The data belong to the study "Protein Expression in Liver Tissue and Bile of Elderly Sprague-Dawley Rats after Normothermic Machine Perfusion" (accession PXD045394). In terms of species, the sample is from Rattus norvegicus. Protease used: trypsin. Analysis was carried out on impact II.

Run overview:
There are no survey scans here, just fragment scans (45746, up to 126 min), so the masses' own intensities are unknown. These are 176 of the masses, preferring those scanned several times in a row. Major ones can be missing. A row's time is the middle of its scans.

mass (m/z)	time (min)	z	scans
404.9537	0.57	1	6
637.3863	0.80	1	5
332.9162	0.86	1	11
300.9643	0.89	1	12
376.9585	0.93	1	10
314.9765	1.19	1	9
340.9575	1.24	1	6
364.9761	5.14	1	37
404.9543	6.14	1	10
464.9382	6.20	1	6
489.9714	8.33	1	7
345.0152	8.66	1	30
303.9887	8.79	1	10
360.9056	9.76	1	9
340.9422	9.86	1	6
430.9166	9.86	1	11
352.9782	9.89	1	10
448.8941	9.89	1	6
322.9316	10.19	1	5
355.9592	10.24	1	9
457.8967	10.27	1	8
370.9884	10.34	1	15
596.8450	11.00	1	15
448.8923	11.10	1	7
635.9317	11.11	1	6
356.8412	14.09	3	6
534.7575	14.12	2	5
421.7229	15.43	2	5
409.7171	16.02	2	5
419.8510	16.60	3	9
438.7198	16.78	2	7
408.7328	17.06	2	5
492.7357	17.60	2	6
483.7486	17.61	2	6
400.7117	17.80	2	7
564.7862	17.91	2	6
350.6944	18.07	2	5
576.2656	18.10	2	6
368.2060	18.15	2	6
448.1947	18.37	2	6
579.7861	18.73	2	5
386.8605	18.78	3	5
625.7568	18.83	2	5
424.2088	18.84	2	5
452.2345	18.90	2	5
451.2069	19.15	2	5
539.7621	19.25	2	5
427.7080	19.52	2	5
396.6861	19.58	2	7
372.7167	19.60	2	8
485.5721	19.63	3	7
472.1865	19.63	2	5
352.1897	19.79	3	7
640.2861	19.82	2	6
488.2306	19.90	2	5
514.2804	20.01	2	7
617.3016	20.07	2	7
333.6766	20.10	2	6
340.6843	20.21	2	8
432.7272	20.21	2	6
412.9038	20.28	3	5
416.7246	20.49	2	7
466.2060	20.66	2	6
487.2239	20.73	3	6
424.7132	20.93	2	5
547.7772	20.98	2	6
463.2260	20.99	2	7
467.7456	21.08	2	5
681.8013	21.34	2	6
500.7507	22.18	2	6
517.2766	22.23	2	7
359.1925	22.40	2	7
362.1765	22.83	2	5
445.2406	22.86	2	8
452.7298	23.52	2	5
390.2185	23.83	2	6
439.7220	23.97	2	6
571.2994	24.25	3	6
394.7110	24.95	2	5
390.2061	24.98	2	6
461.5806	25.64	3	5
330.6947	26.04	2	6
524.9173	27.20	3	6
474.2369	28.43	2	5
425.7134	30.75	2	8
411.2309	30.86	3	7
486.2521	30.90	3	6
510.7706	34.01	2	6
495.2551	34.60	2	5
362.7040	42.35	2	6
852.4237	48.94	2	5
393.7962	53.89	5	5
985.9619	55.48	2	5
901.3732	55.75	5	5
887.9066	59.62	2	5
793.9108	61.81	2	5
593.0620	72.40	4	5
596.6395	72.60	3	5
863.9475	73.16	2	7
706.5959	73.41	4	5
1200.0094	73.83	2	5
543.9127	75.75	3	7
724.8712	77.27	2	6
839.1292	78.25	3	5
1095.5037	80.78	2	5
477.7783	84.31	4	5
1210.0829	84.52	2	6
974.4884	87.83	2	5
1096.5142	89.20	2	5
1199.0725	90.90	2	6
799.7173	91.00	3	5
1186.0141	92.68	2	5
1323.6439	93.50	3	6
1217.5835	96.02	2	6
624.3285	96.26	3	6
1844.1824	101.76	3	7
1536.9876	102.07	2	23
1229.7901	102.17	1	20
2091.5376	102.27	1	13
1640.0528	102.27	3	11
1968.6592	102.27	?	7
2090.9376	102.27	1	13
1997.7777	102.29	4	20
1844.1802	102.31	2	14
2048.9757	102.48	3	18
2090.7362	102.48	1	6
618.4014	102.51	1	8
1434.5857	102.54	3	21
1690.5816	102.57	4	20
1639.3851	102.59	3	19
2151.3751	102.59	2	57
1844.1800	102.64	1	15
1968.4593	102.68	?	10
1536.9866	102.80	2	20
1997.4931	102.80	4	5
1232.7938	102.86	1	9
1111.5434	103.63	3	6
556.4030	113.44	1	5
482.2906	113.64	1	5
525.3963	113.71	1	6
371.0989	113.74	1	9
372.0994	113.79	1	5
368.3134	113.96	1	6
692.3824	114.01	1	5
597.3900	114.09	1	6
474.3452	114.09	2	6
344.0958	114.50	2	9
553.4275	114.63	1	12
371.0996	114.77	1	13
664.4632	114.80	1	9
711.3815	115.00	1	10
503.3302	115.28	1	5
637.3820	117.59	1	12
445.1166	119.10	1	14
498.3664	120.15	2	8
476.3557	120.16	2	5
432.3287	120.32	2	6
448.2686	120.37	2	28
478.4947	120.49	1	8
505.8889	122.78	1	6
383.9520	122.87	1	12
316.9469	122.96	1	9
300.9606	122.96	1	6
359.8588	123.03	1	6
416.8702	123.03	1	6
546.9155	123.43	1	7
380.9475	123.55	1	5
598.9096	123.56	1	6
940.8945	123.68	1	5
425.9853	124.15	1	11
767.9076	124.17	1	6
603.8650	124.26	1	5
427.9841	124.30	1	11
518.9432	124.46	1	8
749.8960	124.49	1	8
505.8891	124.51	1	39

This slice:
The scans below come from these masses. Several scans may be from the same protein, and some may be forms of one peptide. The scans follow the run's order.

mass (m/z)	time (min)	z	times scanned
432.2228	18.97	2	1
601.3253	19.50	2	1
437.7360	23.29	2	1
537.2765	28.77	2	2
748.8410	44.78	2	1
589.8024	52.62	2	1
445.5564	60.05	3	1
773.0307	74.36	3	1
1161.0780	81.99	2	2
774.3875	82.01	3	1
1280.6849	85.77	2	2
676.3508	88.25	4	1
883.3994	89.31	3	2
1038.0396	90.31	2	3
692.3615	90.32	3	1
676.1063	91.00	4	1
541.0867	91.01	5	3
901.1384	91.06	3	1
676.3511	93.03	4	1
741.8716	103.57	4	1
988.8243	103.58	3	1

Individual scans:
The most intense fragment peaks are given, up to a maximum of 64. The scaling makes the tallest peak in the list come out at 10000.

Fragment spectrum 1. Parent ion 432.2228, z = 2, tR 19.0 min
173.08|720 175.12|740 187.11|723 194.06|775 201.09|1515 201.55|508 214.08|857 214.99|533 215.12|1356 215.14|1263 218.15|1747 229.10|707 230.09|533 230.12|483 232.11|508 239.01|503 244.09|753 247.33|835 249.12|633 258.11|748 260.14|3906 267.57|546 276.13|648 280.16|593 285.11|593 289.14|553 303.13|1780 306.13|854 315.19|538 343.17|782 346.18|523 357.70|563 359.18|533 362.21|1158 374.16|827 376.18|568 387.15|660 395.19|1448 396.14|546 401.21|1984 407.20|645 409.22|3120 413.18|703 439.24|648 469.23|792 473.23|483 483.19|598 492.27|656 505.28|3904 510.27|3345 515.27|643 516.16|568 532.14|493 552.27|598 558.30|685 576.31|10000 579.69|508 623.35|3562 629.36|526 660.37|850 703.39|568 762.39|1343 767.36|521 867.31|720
Peak identities: 175.12: y1; 260.14: a2; 359.18: b3; 401.21: y4-NH3; 505.28: y5; 558.30: y6-H2O; 576.31: y6; 762.39: y7
Hits: {"TWASSGVR": "highly likely, 95%"}

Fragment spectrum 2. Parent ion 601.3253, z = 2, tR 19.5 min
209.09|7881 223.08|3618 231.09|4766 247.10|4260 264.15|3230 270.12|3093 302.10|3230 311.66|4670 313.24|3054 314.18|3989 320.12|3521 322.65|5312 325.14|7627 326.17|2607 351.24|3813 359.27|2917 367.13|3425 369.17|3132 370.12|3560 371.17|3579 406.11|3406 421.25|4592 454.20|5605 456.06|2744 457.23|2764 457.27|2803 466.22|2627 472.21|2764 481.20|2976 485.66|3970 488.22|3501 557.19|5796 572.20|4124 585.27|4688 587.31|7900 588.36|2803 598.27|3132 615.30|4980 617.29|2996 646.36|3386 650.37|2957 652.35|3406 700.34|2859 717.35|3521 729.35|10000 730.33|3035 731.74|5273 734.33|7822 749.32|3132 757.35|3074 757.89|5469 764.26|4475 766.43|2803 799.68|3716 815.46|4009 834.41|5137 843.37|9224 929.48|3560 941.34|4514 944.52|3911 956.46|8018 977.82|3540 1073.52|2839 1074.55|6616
Peak identities: 359.27: y3; 369.17: b3-H2O; 587.31: a5; 598.27: b5-NH3; 615.30: b5; 729.35: b6; 815.46: y7; 843.37: b7; 944.52: y8; 956.46: b8
Hits: {"KEEEVNNLVK": "almost certain, 98%"}

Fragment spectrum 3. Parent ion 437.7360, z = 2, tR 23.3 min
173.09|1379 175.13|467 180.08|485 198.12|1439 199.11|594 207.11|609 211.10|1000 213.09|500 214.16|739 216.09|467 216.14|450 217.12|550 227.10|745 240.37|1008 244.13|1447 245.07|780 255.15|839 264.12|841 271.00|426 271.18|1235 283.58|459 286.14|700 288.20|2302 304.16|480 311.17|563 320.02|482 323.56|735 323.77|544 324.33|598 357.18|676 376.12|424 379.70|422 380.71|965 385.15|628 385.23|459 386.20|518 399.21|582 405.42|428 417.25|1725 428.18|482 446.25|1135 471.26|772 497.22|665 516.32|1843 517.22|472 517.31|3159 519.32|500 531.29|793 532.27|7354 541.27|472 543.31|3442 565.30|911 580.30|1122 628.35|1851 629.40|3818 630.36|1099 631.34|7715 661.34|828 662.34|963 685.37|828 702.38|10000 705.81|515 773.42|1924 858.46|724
Peak identities: 173.09: b2; 216.14: a3; 244.13: b3; 245.07: internal DE; 271.18: y2-NH3; 286.14: internal AVD; 288.20: y2; 417.25: y3; 532.27: y4; 631.34: y5; 702.38: y6; 773.42: y7
Hits: {"TAAVDELR": "almost certain, 99%"}

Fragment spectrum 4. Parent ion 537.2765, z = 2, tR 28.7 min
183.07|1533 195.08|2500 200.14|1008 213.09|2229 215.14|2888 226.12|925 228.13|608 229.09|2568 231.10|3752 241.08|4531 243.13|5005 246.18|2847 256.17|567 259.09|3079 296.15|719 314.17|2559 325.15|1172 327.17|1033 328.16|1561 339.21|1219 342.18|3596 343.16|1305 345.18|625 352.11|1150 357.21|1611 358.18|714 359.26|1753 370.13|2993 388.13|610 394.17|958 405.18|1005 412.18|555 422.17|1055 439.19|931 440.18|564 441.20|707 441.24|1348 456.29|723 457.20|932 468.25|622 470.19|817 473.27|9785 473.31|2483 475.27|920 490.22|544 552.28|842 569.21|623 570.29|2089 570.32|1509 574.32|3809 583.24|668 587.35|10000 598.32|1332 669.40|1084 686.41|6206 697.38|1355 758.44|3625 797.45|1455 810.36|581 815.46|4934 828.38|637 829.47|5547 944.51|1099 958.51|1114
Relative to scan 2, this peptide measures about 128.10 Da lighter. Shared peaks include that scan's y3, y7 and y8. Moved by the same mass: scan 2's b8 to 828.38 (b7 here).
Peak identities: 231.10: a2; 241.08: b2-H2O; 246.18: y2; 259.09: b2; 328.16: internal VNN; 342.18: internal NNL; 343.16: internal EVN; 359.26: y3; 370.13: b3-H2O; 388.13: b3; 441.24: internal VNNL; 456.29: y4-NH3; 457.20: internal EVNN; 473.31: y4; 570.32: y5-NH3; 583.24: b5-H2O; 587.35: y5; 669.40: y6-NH3; 686.41: y6; 797.45: y7-H2O; 810.36: b7-H2O; 815.46: y7; 828.38: b7; 944.51: y8
Hits: {"EEEVNNLVK": "almost certain, 99%"}

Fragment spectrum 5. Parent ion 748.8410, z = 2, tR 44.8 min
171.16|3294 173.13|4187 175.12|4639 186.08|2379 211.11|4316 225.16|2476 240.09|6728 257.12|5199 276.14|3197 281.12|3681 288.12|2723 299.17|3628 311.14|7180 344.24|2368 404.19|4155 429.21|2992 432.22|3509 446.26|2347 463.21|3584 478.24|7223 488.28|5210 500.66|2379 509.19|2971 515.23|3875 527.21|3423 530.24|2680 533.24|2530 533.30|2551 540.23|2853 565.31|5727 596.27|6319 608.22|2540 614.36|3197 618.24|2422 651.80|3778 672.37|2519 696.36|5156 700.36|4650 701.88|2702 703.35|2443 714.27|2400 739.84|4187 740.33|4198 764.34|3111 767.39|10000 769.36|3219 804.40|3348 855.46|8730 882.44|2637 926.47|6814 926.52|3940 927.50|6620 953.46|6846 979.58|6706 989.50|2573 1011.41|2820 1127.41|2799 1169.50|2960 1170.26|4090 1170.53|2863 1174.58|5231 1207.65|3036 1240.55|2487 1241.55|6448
Peak identities: 175.12: y1; 240.09: b2-NH3; 257.12: b2; 311.14: b3-NH3; 527.21: b5-NH3; 533.24: y10-NH3++; 565.31: y5; 696.36: y6; 739.84: precursor-H2O++; 740.33: precursor-NH3++; 767.39: y7; 953.46: y9; 1240.55: y12
Hits: {"QQASEADAMAATFR": "highly likely, 90%"}

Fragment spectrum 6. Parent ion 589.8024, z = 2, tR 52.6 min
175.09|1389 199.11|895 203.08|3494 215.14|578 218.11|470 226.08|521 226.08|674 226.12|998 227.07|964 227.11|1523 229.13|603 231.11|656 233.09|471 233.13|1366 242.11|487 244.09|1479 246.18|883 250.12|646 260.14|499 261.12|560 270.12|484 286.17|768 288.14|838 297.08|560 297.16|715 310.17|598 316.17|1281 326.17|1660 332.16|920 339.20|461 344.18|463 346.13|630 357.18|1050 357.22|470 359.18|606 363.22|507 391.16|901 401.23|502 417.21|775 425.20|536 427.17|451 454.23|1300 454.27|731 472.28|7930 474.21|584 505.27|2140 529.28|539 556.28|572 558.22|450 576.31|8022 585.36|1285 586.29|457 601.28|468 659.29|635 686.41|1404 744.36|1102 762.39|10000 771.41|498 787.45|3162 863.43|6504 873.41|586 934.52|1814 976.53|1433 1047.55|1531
Relative to scan 1, this peptide measures about 315.16 Da heavier. Shared peaks include scan 1's y5, y6 and y7.
Peak identities: 175.09: a2; 203.08: b2; 260.14: internal TW-CO; 286.17: internal ALT; 288.14: internal TW; 316.17: b3; 417.21: b4; 505.27: y5; 576.31: y6; 744.36: y7-H2O; 762.39: y7; 863.43: y8; 976.53: y9; 1047.55: y10
Hits: {"MALTWASSGVR": "almost certain, 99%"}

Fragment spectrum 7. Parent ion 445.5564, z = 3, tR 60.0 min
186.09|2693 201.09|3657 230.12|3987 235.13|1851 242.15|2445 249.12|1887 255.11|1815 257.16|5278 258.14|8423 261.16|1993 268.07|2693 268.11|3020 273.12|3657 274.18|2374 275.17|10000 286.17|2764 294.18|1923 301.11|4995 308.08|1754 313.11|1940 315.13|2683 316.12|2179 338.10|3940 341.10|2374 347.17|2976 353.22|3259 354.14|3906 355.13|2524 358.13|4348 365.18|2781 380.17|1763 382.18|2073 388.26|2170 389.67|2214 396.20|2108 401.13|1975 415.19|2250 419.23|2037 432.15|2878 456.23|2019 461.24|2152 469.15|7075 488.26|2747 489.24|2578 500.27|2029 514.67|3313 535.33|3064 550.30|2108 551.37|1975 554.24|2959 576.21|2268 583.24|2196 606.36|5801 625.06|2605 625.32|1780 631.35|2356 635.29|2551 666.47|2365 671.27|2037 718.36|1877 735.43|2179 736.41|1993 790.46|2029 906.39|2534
Peak identities: 273.12: a3; 275.17: y2; 301.11: b3; 388.26: y3; 535.33: y4; 583.24: b6-NH3; 606.36: y5
Hits: {"DGQEGIEAFIQK": "highly likely, 90%"}

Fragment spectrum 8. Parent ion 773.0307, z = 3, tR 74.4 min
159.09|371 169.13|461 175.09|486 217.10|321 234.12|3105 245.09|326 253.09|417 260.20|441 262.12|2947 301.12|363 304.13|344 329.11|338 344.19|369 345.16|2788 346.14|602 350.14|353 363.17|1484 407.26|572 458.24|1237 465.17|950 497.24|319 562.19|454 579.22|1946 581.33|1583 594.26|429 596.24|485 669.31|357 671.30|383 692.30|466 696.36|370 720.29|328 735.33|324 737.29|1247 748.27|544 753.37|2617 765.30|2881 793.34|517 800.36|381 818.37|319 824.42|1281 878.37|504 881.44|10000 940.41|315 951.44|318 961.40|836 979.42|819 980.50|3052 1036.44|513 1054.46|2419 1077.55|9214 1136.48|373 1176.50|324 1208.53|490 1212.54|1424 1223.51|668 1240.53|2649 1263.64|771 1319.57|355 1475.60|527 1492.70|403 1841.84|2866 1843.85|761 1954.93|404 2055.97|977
Peak identities: 159.09: imm W; 234.12: a2; 245.09: b2-NH3; 253.09: internal DH; 260.20: y2; 262.12: b2; 345.16: b3-H2O; 346.14: b3-NH3; 350.14: internal PDH; 363.17: b3; 407.26: y3; 458.24: b4-H2O; 465.17: internal PDHD; 579.22: internal PDHDN; 581.33: y5; 669.31: b11++; 671.30: b6-NH3; 696.36: y6; 753.37: y7; 765.30: internal PDHDNW; 824.42: y8; 881.44: y9; 940.41: b8; 980.50: y10; 1036.44: b9-H2O; 1054.46: b9; 1077.55: y11; 1212.54: a10; 1223.51: b10-NH3; 1240.53: b10; 1263.64: y12; 1319.57: b11-H2O; 1492.70: y14; 1841.84: y17; 1954.93: y18; 2055.97: y19
Hits: {"NFTIPDHDNWPVGAGDSSFIK": "almost certain, 99%"}

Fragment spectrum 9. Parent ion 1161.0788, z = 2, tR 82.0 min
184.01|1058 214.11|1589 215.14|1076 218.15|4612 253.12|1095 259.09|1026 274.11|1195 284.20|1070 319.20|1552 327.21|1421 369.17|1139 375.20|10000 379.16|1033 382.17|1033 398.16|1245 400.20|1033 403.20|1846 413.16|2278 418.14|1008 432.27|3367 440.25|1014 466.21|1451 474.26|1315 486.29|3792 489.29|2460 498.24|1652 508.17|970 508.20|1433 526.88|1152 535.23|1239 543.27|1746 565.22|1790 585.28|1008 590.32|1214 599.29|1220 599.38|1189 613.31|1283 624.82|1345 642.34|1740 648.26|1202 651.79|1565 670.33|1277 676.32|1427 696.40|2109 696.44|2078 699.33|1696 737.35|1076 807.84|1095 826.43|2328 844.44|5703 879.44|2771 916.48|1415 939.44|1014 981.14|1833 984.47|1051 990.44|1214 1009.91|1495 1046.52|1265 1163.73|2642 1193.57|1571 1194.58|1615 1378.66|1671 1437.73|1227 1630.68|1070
Peak identities: 218.15: y2; 319.20: y3; 375.20: b3; 826.43: y8-H2O; 844.44: y8; 1046.52: y10; 1193.57: y11; 1194.58: y11 M+1; 1378.66: y13
Hits: {"INFLVNNAGGQFMAPAEDITAK": "highly likely, 90%"}

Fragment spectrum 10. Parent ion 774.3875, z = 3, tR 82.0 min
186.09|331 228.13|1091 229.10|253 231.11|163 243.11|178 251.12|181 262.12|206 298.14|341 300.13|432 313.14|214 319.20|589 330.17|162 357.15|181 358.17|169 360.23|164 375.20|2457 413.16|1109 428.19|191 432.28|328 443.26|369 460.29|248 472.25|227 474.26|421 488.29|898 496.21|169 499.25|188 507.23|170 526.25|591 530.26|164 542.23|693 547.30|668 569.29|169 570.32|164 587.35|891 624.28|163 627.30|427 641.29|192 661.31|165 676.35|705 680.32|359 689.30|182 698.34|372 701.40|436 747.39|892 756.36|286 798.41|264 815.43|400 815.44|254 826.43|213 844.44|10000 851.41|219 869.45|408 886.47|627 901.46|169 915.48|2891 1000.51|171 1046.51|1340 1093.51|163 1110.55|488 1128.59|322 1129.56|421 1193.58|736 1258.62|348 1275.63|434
Same neutral mass as scan 9, in a different charge state and at about the same time. Recurring here: scan 9's b3, y3, y8, y10 and y11.
Peak identities: 186.09: internal NA; 228.13: b2; 262.12: internal NF; 298.14: internal PAE; 319.20: y3; 358.17: b3-NH3; 360.23: internal FLV; 375.20: b3; 413.16: internal PAED; 432.28: y4; 460.29: a4; 488.29: b4; 526.25: internal PAEDI; 547.30: y5; 570.32: b5-NH3; 587.35: b5; 627.30: internal PAEDIT; 661.31: y12++; 676.35: y6; 701.40: b6; 747.39: y7; 798.41: b7-NH3; 815.44: b7; 826.43: y8-H2O; 844.44: y8; 869.45: b8-NH3; 886.47: b8; 915.48: y9; 1000.51: b10; 1046.51: y10; 1110.55: b11-H2O; 1128.59: b11; 1193.58: y11; 1258.62: b12-NH3; 1275.63: b12
Hits: {"INFLVNNAGGQFMAPAEDITAK": "almost certain, 99%"}

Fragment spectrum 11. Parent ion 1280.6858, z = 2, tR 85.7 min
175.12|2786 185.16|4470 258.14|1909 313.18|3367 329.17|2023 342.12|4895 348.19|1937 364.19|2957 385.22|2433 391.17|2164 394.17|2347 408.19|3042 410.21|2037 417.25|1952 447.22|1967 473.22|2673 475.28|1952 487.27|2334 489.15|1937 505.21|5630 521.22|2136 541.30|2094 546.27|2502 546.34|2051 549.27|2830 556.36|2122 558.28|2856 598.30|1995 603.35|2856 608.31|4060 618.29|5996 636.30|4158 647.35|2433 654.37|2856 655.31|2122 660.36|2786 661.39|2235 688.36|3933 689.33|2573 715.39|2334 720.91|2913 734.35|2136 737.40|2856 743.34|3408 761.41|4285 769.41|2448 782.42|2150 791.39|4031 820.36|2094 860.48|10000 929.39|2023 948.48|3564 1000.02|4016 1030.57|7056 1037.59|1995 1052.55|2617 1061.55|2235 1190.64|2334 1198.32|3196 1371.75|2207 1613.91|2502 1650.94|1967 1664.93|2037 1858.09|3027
Peak identities: 258.14: internal VTG; 313.18: internal LAAG; 364.19: internal SYL; 475.28: y5; 505.21: b5-H2O; 603.35: y7; 618.29: b6-H2O; 636.30: b6; 660.36: y8; 689.33: b7-H2O; 761.41: y9; 860.48: y10; 948.48: b10; 1030.57: y12; 1061.55: b11; 1371.75: y15
Hits: {"SGQSYLAAGLLQNQVAVVTGGATGIGK": "highly likely, 90%"}

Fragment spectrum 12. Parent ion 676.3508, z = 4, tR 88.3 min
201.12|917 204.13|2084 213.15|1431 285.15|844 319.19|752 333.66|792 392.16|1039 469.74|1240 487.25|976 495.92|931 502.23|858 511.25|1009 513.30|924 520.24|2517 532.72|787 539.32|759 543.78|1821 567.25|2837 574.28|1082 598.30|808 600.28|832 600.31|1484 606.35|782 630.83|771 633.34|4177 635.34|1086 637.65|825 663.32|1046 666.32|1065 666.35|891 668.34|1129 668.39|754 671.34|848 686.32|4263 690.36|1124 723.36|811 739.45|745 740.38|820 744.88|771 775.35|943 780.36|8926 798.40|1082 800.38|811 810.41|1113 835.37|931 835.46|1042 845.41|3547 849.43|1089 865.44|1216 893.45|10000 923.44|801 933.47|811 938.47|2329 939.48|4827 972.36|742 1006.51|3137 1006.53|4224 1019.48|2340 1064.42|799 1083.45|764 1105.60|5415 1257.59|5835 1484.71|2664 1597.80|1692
Peak identities: 201.12: internal SI; 333.66: b7++; 469.74: y10++; 567.25: b6; 598.30: y6; 666.32: b7; 686.32: y14++; 723.36: y8-NH3; 740.38: y8; 780.36: b8; 865.44: a9; 893.45: b9; 938.47: y10; 1006.53: b10; 1105.60: b11; 1257.59: y13; 1484.71: y15; 1597.80: y16
Hits: {"DHGGSIVNIIVLLNN[+0.9840]GFPTAAHSGAAR": "more likely than not, 80%", "DHGGSIVNIIVLLN[+0.9840]NGFPTAAHSGAAR": "less likely, 5%"}
Positional isomers that this scan does not fully resolve.

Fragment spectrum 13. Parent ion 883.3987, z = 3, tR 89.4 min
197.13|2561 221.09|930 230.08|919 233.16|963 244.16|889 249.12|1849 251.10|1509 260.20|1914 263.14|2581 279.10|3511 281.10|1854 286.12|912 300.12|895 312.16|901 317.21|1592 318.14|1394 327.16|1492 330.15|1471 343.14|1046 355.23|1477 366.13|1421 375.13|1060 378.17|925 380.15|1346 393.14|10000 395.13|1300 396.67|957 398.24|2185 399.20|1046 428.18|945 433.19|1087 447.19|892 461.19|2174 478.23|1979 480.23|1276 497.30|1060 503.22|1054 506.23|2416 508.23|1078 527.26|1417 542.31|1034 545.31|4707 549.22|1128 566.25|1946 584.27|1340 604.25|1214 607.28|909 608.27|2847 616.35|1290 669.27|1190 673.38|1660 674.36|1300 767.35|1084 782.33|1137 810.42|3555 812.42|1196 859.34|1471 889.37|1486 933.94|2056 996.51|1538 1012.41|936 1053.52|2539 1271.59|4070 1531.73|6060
Peak identities: 251.10: a2; 260.20: y2; 279.10: b2; 286.12: internal PMG; 317.21: y3; 375.13: b3-H2O; 393.14: b3; 399.20: internal PMGL; 478.23: a4; 506.23: b4; 527.26: y10++; 545.31: y5; 584.27: y11-NH3++; 616.35: y6; 673.38: y7; 782.33: b6; 810.42: y8; 933.94: y17++; 996.51: y9; 1053.52: y10; 1271.59: y12; 1531.73: y14
Hits: {"YDNLFETSFPYSMGWHGAPMGLK": "almost certain, 99%"}

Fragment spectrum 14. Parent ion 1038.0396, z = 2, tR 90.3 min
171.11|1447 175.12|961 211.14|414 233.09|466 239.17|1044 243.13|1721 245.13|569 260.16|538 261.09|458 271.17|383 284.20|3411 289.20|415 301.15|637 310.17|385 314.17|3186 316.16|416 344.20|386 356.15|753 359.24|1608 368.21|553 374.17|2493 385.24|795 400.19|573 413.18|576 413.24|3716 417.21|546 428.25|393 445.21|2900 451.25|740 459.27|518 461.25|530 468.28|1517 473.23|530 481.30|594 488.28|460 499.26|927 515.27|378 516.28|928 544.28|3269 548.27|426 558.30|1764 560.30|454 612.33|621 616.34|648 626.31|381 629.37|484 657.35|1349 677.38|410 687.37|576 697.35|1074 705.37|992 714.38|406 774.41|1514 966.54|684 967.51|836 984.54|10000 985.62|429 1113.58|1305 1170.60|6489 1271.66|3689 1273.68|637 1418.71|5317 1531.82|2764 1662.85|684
Peak identities: 171.11: b2; 175.12: y1; 211.14: internal PI; 233.09: internal EM-CO; 243.13: internal LE; 245.13: internal ML; 261.09: internal EM; 271.17: y2-NH3; 284.20: b3; 314.17: internal ALE; 359.24: y3; 374.17: internal LEM; 413.24: b4; 445.21: internal ALEM; 488.28: y4; 516.28: a5; 544.28: b5; 616.34: y5; 626.31: internal PISAQE; 629.37: a6; 657.35: b6; 687.37: y6; 774.41: y7; 966.54: y9-H2O; 967.51: y9-NH3; 984.54: y9; 1113.58: y10; 1170.60: y11; 1271.66: y12; 1418.71: y13; 1531.82: y14; 1662.85: y15
Hits: {"VALEMLFTGEPISAQEALR": "almost certain, 99%"}

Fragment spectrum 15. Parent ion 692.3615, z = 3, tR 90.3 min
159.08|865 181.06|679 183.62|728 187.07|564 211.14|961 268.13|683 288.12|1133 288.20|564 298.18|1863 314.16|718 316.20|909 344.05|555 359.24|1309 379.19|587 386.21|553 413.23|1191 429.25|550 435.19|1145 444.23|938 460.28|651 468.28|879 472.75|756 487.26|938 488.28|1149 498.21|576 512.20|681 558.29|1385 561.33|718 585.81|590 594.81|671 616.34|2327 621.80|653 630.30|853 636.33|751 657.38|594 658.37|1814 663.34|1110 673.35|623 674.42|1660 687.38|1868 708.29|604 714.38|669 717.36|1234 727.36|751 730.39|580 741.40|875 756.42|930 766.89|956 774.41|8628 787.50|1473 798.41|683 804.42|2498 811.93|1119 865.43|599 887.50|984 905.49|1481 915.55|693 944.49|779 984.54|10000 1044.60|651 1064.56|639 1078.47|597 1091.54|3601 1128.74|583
The same neutral mass as scan 14, in a different charge state and at about the same time. Recurring here: scan 14's b4, y3, y4, y5, y6, y7 and y9.
Peak identities: 211.14: internal PI; 288.12: internal TGE; 288.20: y2; 359.24: y3; 379.19: y7-NH3++; 413.23: b4; 435.19: internal FTGE; 487.26: internal LEML; 488.28: y4; 585.81: y11++; 616.34: y5; 636.33: y12++; 687.38: y6; 774.41: y7; 804.42: b7; 887.50: y8; 905.49: b8; 944.49: b9-H2O; 984.54: y9; 1091.54: b10
Hits: {"VALEMLFTGEPISAQEALR": "almost certain, 99%"}

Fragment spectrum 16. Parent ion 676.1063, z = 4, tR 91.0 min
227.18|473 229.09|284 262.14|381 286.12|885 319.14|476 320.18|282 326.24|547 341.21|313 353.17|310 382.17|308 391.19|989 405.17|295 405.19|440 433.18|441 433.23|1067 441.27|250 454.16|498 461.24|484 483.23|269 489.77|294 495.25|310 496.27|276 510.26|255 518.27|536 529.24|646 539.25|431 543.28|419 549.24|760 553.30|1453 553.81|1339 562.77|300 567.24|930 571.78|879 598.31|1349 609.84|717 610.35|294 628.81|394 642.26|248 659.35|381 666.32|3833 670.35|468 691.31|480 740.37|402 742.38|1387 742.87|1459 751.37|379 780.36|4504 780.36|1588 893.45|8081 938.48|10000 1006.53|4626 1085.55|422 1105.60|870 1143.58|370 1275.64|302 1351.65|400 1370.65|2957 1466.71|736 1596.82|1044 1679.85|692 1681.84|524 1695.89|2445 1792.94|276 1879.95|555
Peak identities: 229.09: internal NN; 326.24: internal IIV; 341.21: internal NII; 382.17: b8-NH3++; 433.18: internal NNGF; 454.16: b5; 461.24: y5; 495.25: y15+++; 539.25: a6; 543.28: y11++; 549.24: b6-H2O; 553.30: b11++; 567.24: b6; 571.78: y12++; 598.31: y6; 609.84: b12++; 628.81: y13++; 666.32: b7; 740.37: y8; 742.38: y15++; 780.36: b8; 893.45: b9; 938.48: y10; 1006.53: b10; 1085.55: y11; 1105.60: b11; 1370.65: y14; 1466.71: y15-NH3; 1596.82: y16; 1695.89: y17
Hits: {"DHGGSIVNIIVLLNNGFPTAAHSGAAR": "almost certain, 99%"}

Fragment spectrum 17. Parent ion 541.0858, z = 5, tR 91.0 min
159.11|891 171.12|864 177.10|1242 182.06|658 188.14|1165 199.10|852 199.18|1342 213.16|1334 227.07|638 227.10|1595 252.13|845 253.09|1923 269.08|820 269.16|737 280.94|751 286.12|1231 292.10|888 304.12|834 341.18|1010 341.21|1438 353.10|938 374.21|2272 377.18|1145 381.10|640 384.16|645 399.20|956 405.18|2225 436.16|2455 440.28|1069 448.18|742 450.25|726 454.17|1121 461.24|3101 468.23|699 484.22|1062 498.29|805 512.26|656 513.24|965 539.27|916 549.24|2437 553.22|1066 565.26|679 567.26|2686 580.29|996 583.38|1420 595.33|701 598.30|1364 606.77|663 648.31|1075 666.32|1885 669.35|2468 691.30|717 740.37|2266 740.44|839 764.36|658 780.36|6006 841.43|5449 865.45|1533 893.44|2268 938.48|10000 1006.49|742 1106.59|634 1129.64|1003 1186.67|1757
The same neutral mass as scan 16, in a different charge state and at about the same time. Recurring here: scan 16's b6, b7, b8, b9, y5, y6, y8 and y10.
Peak identities: 213.16: internal IV; 253.09: b2; 292.10: b3-H2O; 374.21: y4; 399.20: internal LNNG; 436.16: b5-H2O; 440.28: internal IVNI; 454.17: b5; 461.24: y5; 549.24: b6-H2O; 567.26: b6; 580.29: y6-H2O; 598.30: y6; 648.31: b7-H2O; 666.32: b7; 669.35: y7; 740.37: y8; 780.36: b8; 841.43: y9; 865.45: a9; 893.44: b9; 938.48: y10
Hits: {"DHGGSIVNIIVLLNNGFPTAAHSGAAR": "almost certain, 99%"}

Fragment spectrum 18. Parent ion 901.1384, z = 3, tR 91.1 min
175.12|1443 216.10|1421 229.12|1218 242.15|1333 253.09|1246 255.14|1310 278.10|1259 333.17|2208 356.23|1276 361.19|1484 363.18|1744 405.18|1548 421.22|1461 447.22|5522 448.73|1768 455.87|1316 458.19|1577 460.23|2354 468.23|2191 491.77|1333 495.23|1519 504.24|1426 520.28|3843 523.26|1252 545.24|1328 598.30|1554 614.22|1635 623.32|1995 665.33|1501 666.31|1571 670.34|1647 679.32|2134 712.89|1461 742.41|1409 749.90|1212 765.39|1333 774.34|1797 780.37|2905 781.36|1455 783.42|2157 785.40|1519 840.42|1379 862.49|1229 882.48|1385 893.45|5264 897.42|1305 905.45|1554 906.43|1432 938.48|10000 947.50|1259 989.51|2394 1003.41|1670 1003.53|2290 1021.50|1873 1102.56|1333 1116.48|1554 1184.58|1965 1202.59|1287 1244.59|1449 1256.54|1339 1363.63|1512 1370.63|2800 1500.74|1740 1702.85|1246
The same neutral mass as scan 17, at another charge and at about the same time. Recurring here: scan 17's b2, b7, b8, b9, y6 and y10.
Peak identities: 175.12: y1; 216.10: internal SGA; 253.09: b2; 421.22: y9++; 447.22: b9++; 598.30: y6; 666.31: b7; 780.37: b8; 882.48: b17++; 893.45: b9; 938.48: y10; 989.51: b10-NH3
Hits: {"DHGGSIVNIIVLLNNGFPTAAHSGAAR": "highly likely, 90%"}

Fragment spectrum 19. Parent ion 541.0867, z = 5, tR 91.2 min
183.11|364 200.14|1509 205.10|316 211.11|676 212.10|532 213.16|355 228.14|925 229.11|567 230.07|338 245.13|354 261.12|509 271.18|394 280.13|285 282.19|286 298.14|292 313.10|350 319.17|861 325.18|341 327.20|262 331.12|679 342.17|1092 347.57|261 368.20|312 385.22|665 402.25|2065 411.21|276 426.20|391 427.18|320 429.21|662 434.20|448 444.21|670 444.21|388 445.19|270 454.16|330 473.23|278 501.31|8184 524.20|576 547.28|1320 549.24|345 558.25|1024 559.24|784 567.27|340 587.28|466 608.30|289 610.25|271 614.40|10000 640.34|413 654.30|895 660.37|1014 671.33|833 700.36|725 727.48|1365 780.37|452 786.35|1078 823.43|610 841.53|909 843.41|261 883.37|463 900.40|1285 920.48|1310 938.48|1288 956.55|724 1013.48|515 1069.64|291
The same neutral mass as scan 16, in a different charge state and at about the same time. Shared peaks include that scan's b5, b8 and y10.
Peak identities: 444.21: y5-NH3; 454.16: b5; 549.24: b6-H2O; 780.37: b8; 823.43: y9-H2O; 920.48: y10-H2O; 938.48: y10
Hits: {"DHGGSIVNIIVLLNNGFPTAAHSGAAR": "about even, 60%"}

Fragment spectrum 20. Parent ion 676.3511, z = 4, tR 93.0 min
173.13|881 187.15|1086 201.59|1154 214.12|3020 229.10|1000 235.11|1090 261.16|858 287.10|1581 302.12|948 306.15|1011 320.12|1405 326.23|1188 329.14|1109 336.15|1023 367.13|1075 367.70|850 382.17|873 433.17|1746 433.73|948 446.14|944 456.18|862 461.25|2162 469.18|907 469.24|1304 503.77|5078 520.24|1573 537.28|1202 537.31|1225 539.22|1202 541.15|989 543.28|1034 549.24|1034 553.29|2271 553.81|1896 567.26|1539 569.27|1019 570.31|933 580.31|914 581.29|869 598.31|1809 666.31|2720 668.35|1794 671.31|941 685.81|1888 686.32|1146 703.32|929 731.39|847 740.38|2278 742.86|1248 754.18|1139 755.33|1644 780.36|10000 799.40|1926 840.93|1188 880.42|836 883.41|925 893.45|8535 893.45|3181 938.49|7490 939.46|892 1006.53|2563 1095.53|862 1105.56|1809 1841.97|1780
Relative to scan 16, this peptide measures about 0.98 Da heavier. The peaks in common include that scan's b8, b9, b10, b11++, y6, y8, y10 and y11++. Shifted by that mass, divided by the ion's charge: that scan's y15++ to 742.86.
Peak identities: 214.12: internal VN; 367.13: b4; 382.17: b8-NH3++; 461.25: y5; 503.77: b10++; 543.28: y11++; 549.24: b6-H2O; 553.29: b11++; 567.26: b6; 581.29: y6-NH3; 598.31: y6; 666.31: b7; 686.32: y14++; 740.38: y8; 742.86: y15++; 780.36: b8; 799.40: y16++; 893.45: b9; 938.49: y10; 1006.53: b10
Hits: {"DHGGSIVNIIVLLNN[+0.9840]GFPTAAHSGAAR": "more likely than not, 80%", "DHGGSIVNIIVLLN[+0.9840]NGFPTAAHSGAAR": "less likely, 15%"}
Positional isomers that this scan does not fully resolve.

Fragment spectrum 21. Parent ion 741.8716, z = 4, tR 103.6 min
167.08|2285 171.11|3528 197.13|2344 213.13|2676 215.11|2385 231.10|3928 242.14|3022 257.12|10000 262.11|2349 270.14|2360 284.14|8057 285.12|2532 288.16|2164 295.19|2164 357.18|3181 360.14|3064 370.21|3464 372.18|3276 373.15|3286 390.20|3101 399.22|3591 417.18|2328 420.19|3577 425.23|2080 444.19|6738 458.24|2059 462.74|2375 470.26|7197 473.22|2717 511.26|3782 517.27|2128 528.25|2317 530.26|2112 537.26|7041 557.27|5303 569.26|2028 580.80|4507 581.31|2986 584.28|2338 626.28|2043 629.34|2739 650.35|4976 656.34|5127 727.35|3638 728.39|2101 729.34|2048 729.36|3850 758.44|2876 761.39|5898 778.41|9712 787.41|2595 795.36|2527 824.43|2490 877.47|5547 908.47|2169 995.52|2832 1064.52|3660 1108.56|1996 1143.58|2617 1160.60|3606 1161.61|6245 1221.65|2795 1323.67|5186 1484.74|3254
Peak identities: 257.12: internal GAQ; 270.14: internal SVT-H2O; 288.16: internal SVT; 370.21: internal LGAQ; 372.18: y3-H2O; 373.15: internal DAW; 390.20: y3; 399.22: b4; 420.19: internal GAQY; 444.19: internal DAWA; 470.26: b5; 473.22: internal TEEL; 511.26: internal PWVQ; 537.26: y4; 580.80: y9++; 650.35: y5; 656.34: b6; 761.39: y6-NH3; 778.41: y6; 877.47: y7; 1143.58: b11; 1160.60: y9; 1323.67: y10
Hits: {"AVIDAWASVTEELGAQYPWVQIFENK": "highly likely, 90%"}

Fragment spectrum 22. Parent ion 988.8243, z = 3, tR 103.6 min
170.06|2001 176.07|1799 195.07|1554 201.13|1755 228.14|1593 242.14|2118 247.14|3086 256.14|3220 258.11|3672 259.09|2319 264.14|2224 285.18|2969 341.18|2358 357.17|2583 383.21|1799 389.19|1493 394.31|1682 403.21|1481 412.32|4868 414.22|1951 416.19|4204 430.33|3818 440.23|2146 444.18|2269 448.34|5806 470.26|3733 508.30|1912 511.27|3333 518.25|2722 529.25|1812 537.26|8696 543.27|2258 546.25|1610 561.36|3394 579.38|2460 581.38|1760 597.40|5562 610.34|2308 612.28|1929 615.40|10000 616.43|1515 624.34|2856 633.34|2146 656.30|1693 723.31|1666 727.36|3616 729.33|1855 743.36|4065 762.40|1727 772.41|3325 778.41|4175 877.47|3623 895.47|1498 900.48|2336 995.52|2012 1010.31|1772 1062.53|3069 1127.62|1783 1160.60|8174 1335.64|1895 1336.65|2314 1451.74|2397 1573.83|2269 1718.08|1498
The same neutral mass as scan 21, at another charge and at about the same time. The peaks in common include that scan's b5, y4, y6, y7 and y9.
Peak identities: 470.26: b5; 537.26: y4; 778.41: y6; 877.47: y7; 895.47: b9-H2O; 1160.60: y9; 1451.74: y11
Hits: {"AVIDAWASVTEELGAQYPWVQIFENK": "about even, 60%"}

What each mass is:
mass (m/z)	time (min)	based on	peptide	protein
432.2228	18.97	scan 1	TWASSGVR	Pecr
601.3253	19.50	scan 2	KEEEVNNLVK	Pecr
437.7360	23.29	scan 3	TAAVDELR	Pecr
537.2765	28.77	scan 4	EEEVNNLVK	Pecr
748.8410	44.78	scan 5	QQASEADAMAATFR	Galt
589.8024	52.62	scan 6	MALTWASSGVR	Pecr
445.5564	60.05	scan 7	DGQEGIEAFIQK	Echdc3
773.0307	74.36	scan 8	NFTIPDHDNWPVGAGDSSFIK	Pecr
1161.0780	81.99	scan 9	INFLVNNAGGQFMAPAEDITAK	Pecr
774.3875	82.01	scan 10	INFLVNNAGGQFMAPAEDITAK	Pecr
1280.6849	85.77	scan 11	SGQSYLAAGLLQNQVAVVTGGATGIGK	Pecr
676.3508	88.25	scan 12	DHGGSIVNIIVLLNN[+0.9840]GFPTAAHSGAAR (site uncertain)	Pecr
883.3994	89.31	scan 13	YDNLFETSFPYSMGWHGAPMGLK	Galt
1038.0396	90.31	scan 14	VALEMLFTGEPISAQEALR	Echdc3
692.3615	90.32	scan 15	VALEMLFTGEPISAQEALR	Echdc3
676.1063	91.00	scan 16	DHGGSIVNIIVLLNNGFPTAAHSGAAR	Pecr
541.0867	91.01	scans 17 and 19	DHGGSIVNIIVLLNNGFPTAAHSGAAR	Pecr
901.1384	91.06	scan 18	DHGGSIVNIIVLLNNGFPTAAHSGAAR	Pecr
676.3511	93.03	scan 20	DHGGSIVNIIVLLNN[+0.9840]GFPTAAHSGAAR (site uncertain)	Pecr
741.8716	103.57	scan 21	AVIDAWASVTEELGAQYPWVQIFENK	Galt
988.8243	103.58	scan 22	AVIDAWASVTEELGAQYPWVQIFENK (uncertain)	Galt, if the peptide is right

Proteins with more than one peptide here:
- Scans 1, 2, 3, 4, 6, 8, 9, 10, 11, 12, 16, 17, 18 and 20: 9 peptides of Peroxisomal trans-2-enoyl-CoA reductase (Pecr, Q9WVK3). These scans cover residues 6-32, 56-63, 83-92, 101-122, 149-175, 185-195 and 271-291 of its 303 residues. Scan 19 may belong here too.
- Scans 5, 13 and 21: 3 peptides of Galactose-1-phosphate uridylyltransferase (Galt, P43424). These scans cover residues 12-25, 149-174 and 286-308 of its 379 residues. Scan 22 may belong here too.
- Scans 7, 14 and 15: 2 peptides of Enoyl-CoA hydratase domain-containing protein 3, mitochondrial (Echdc3, Q3MIE0). These scans cover residues 198-216 and 282-293 of its 300 residues.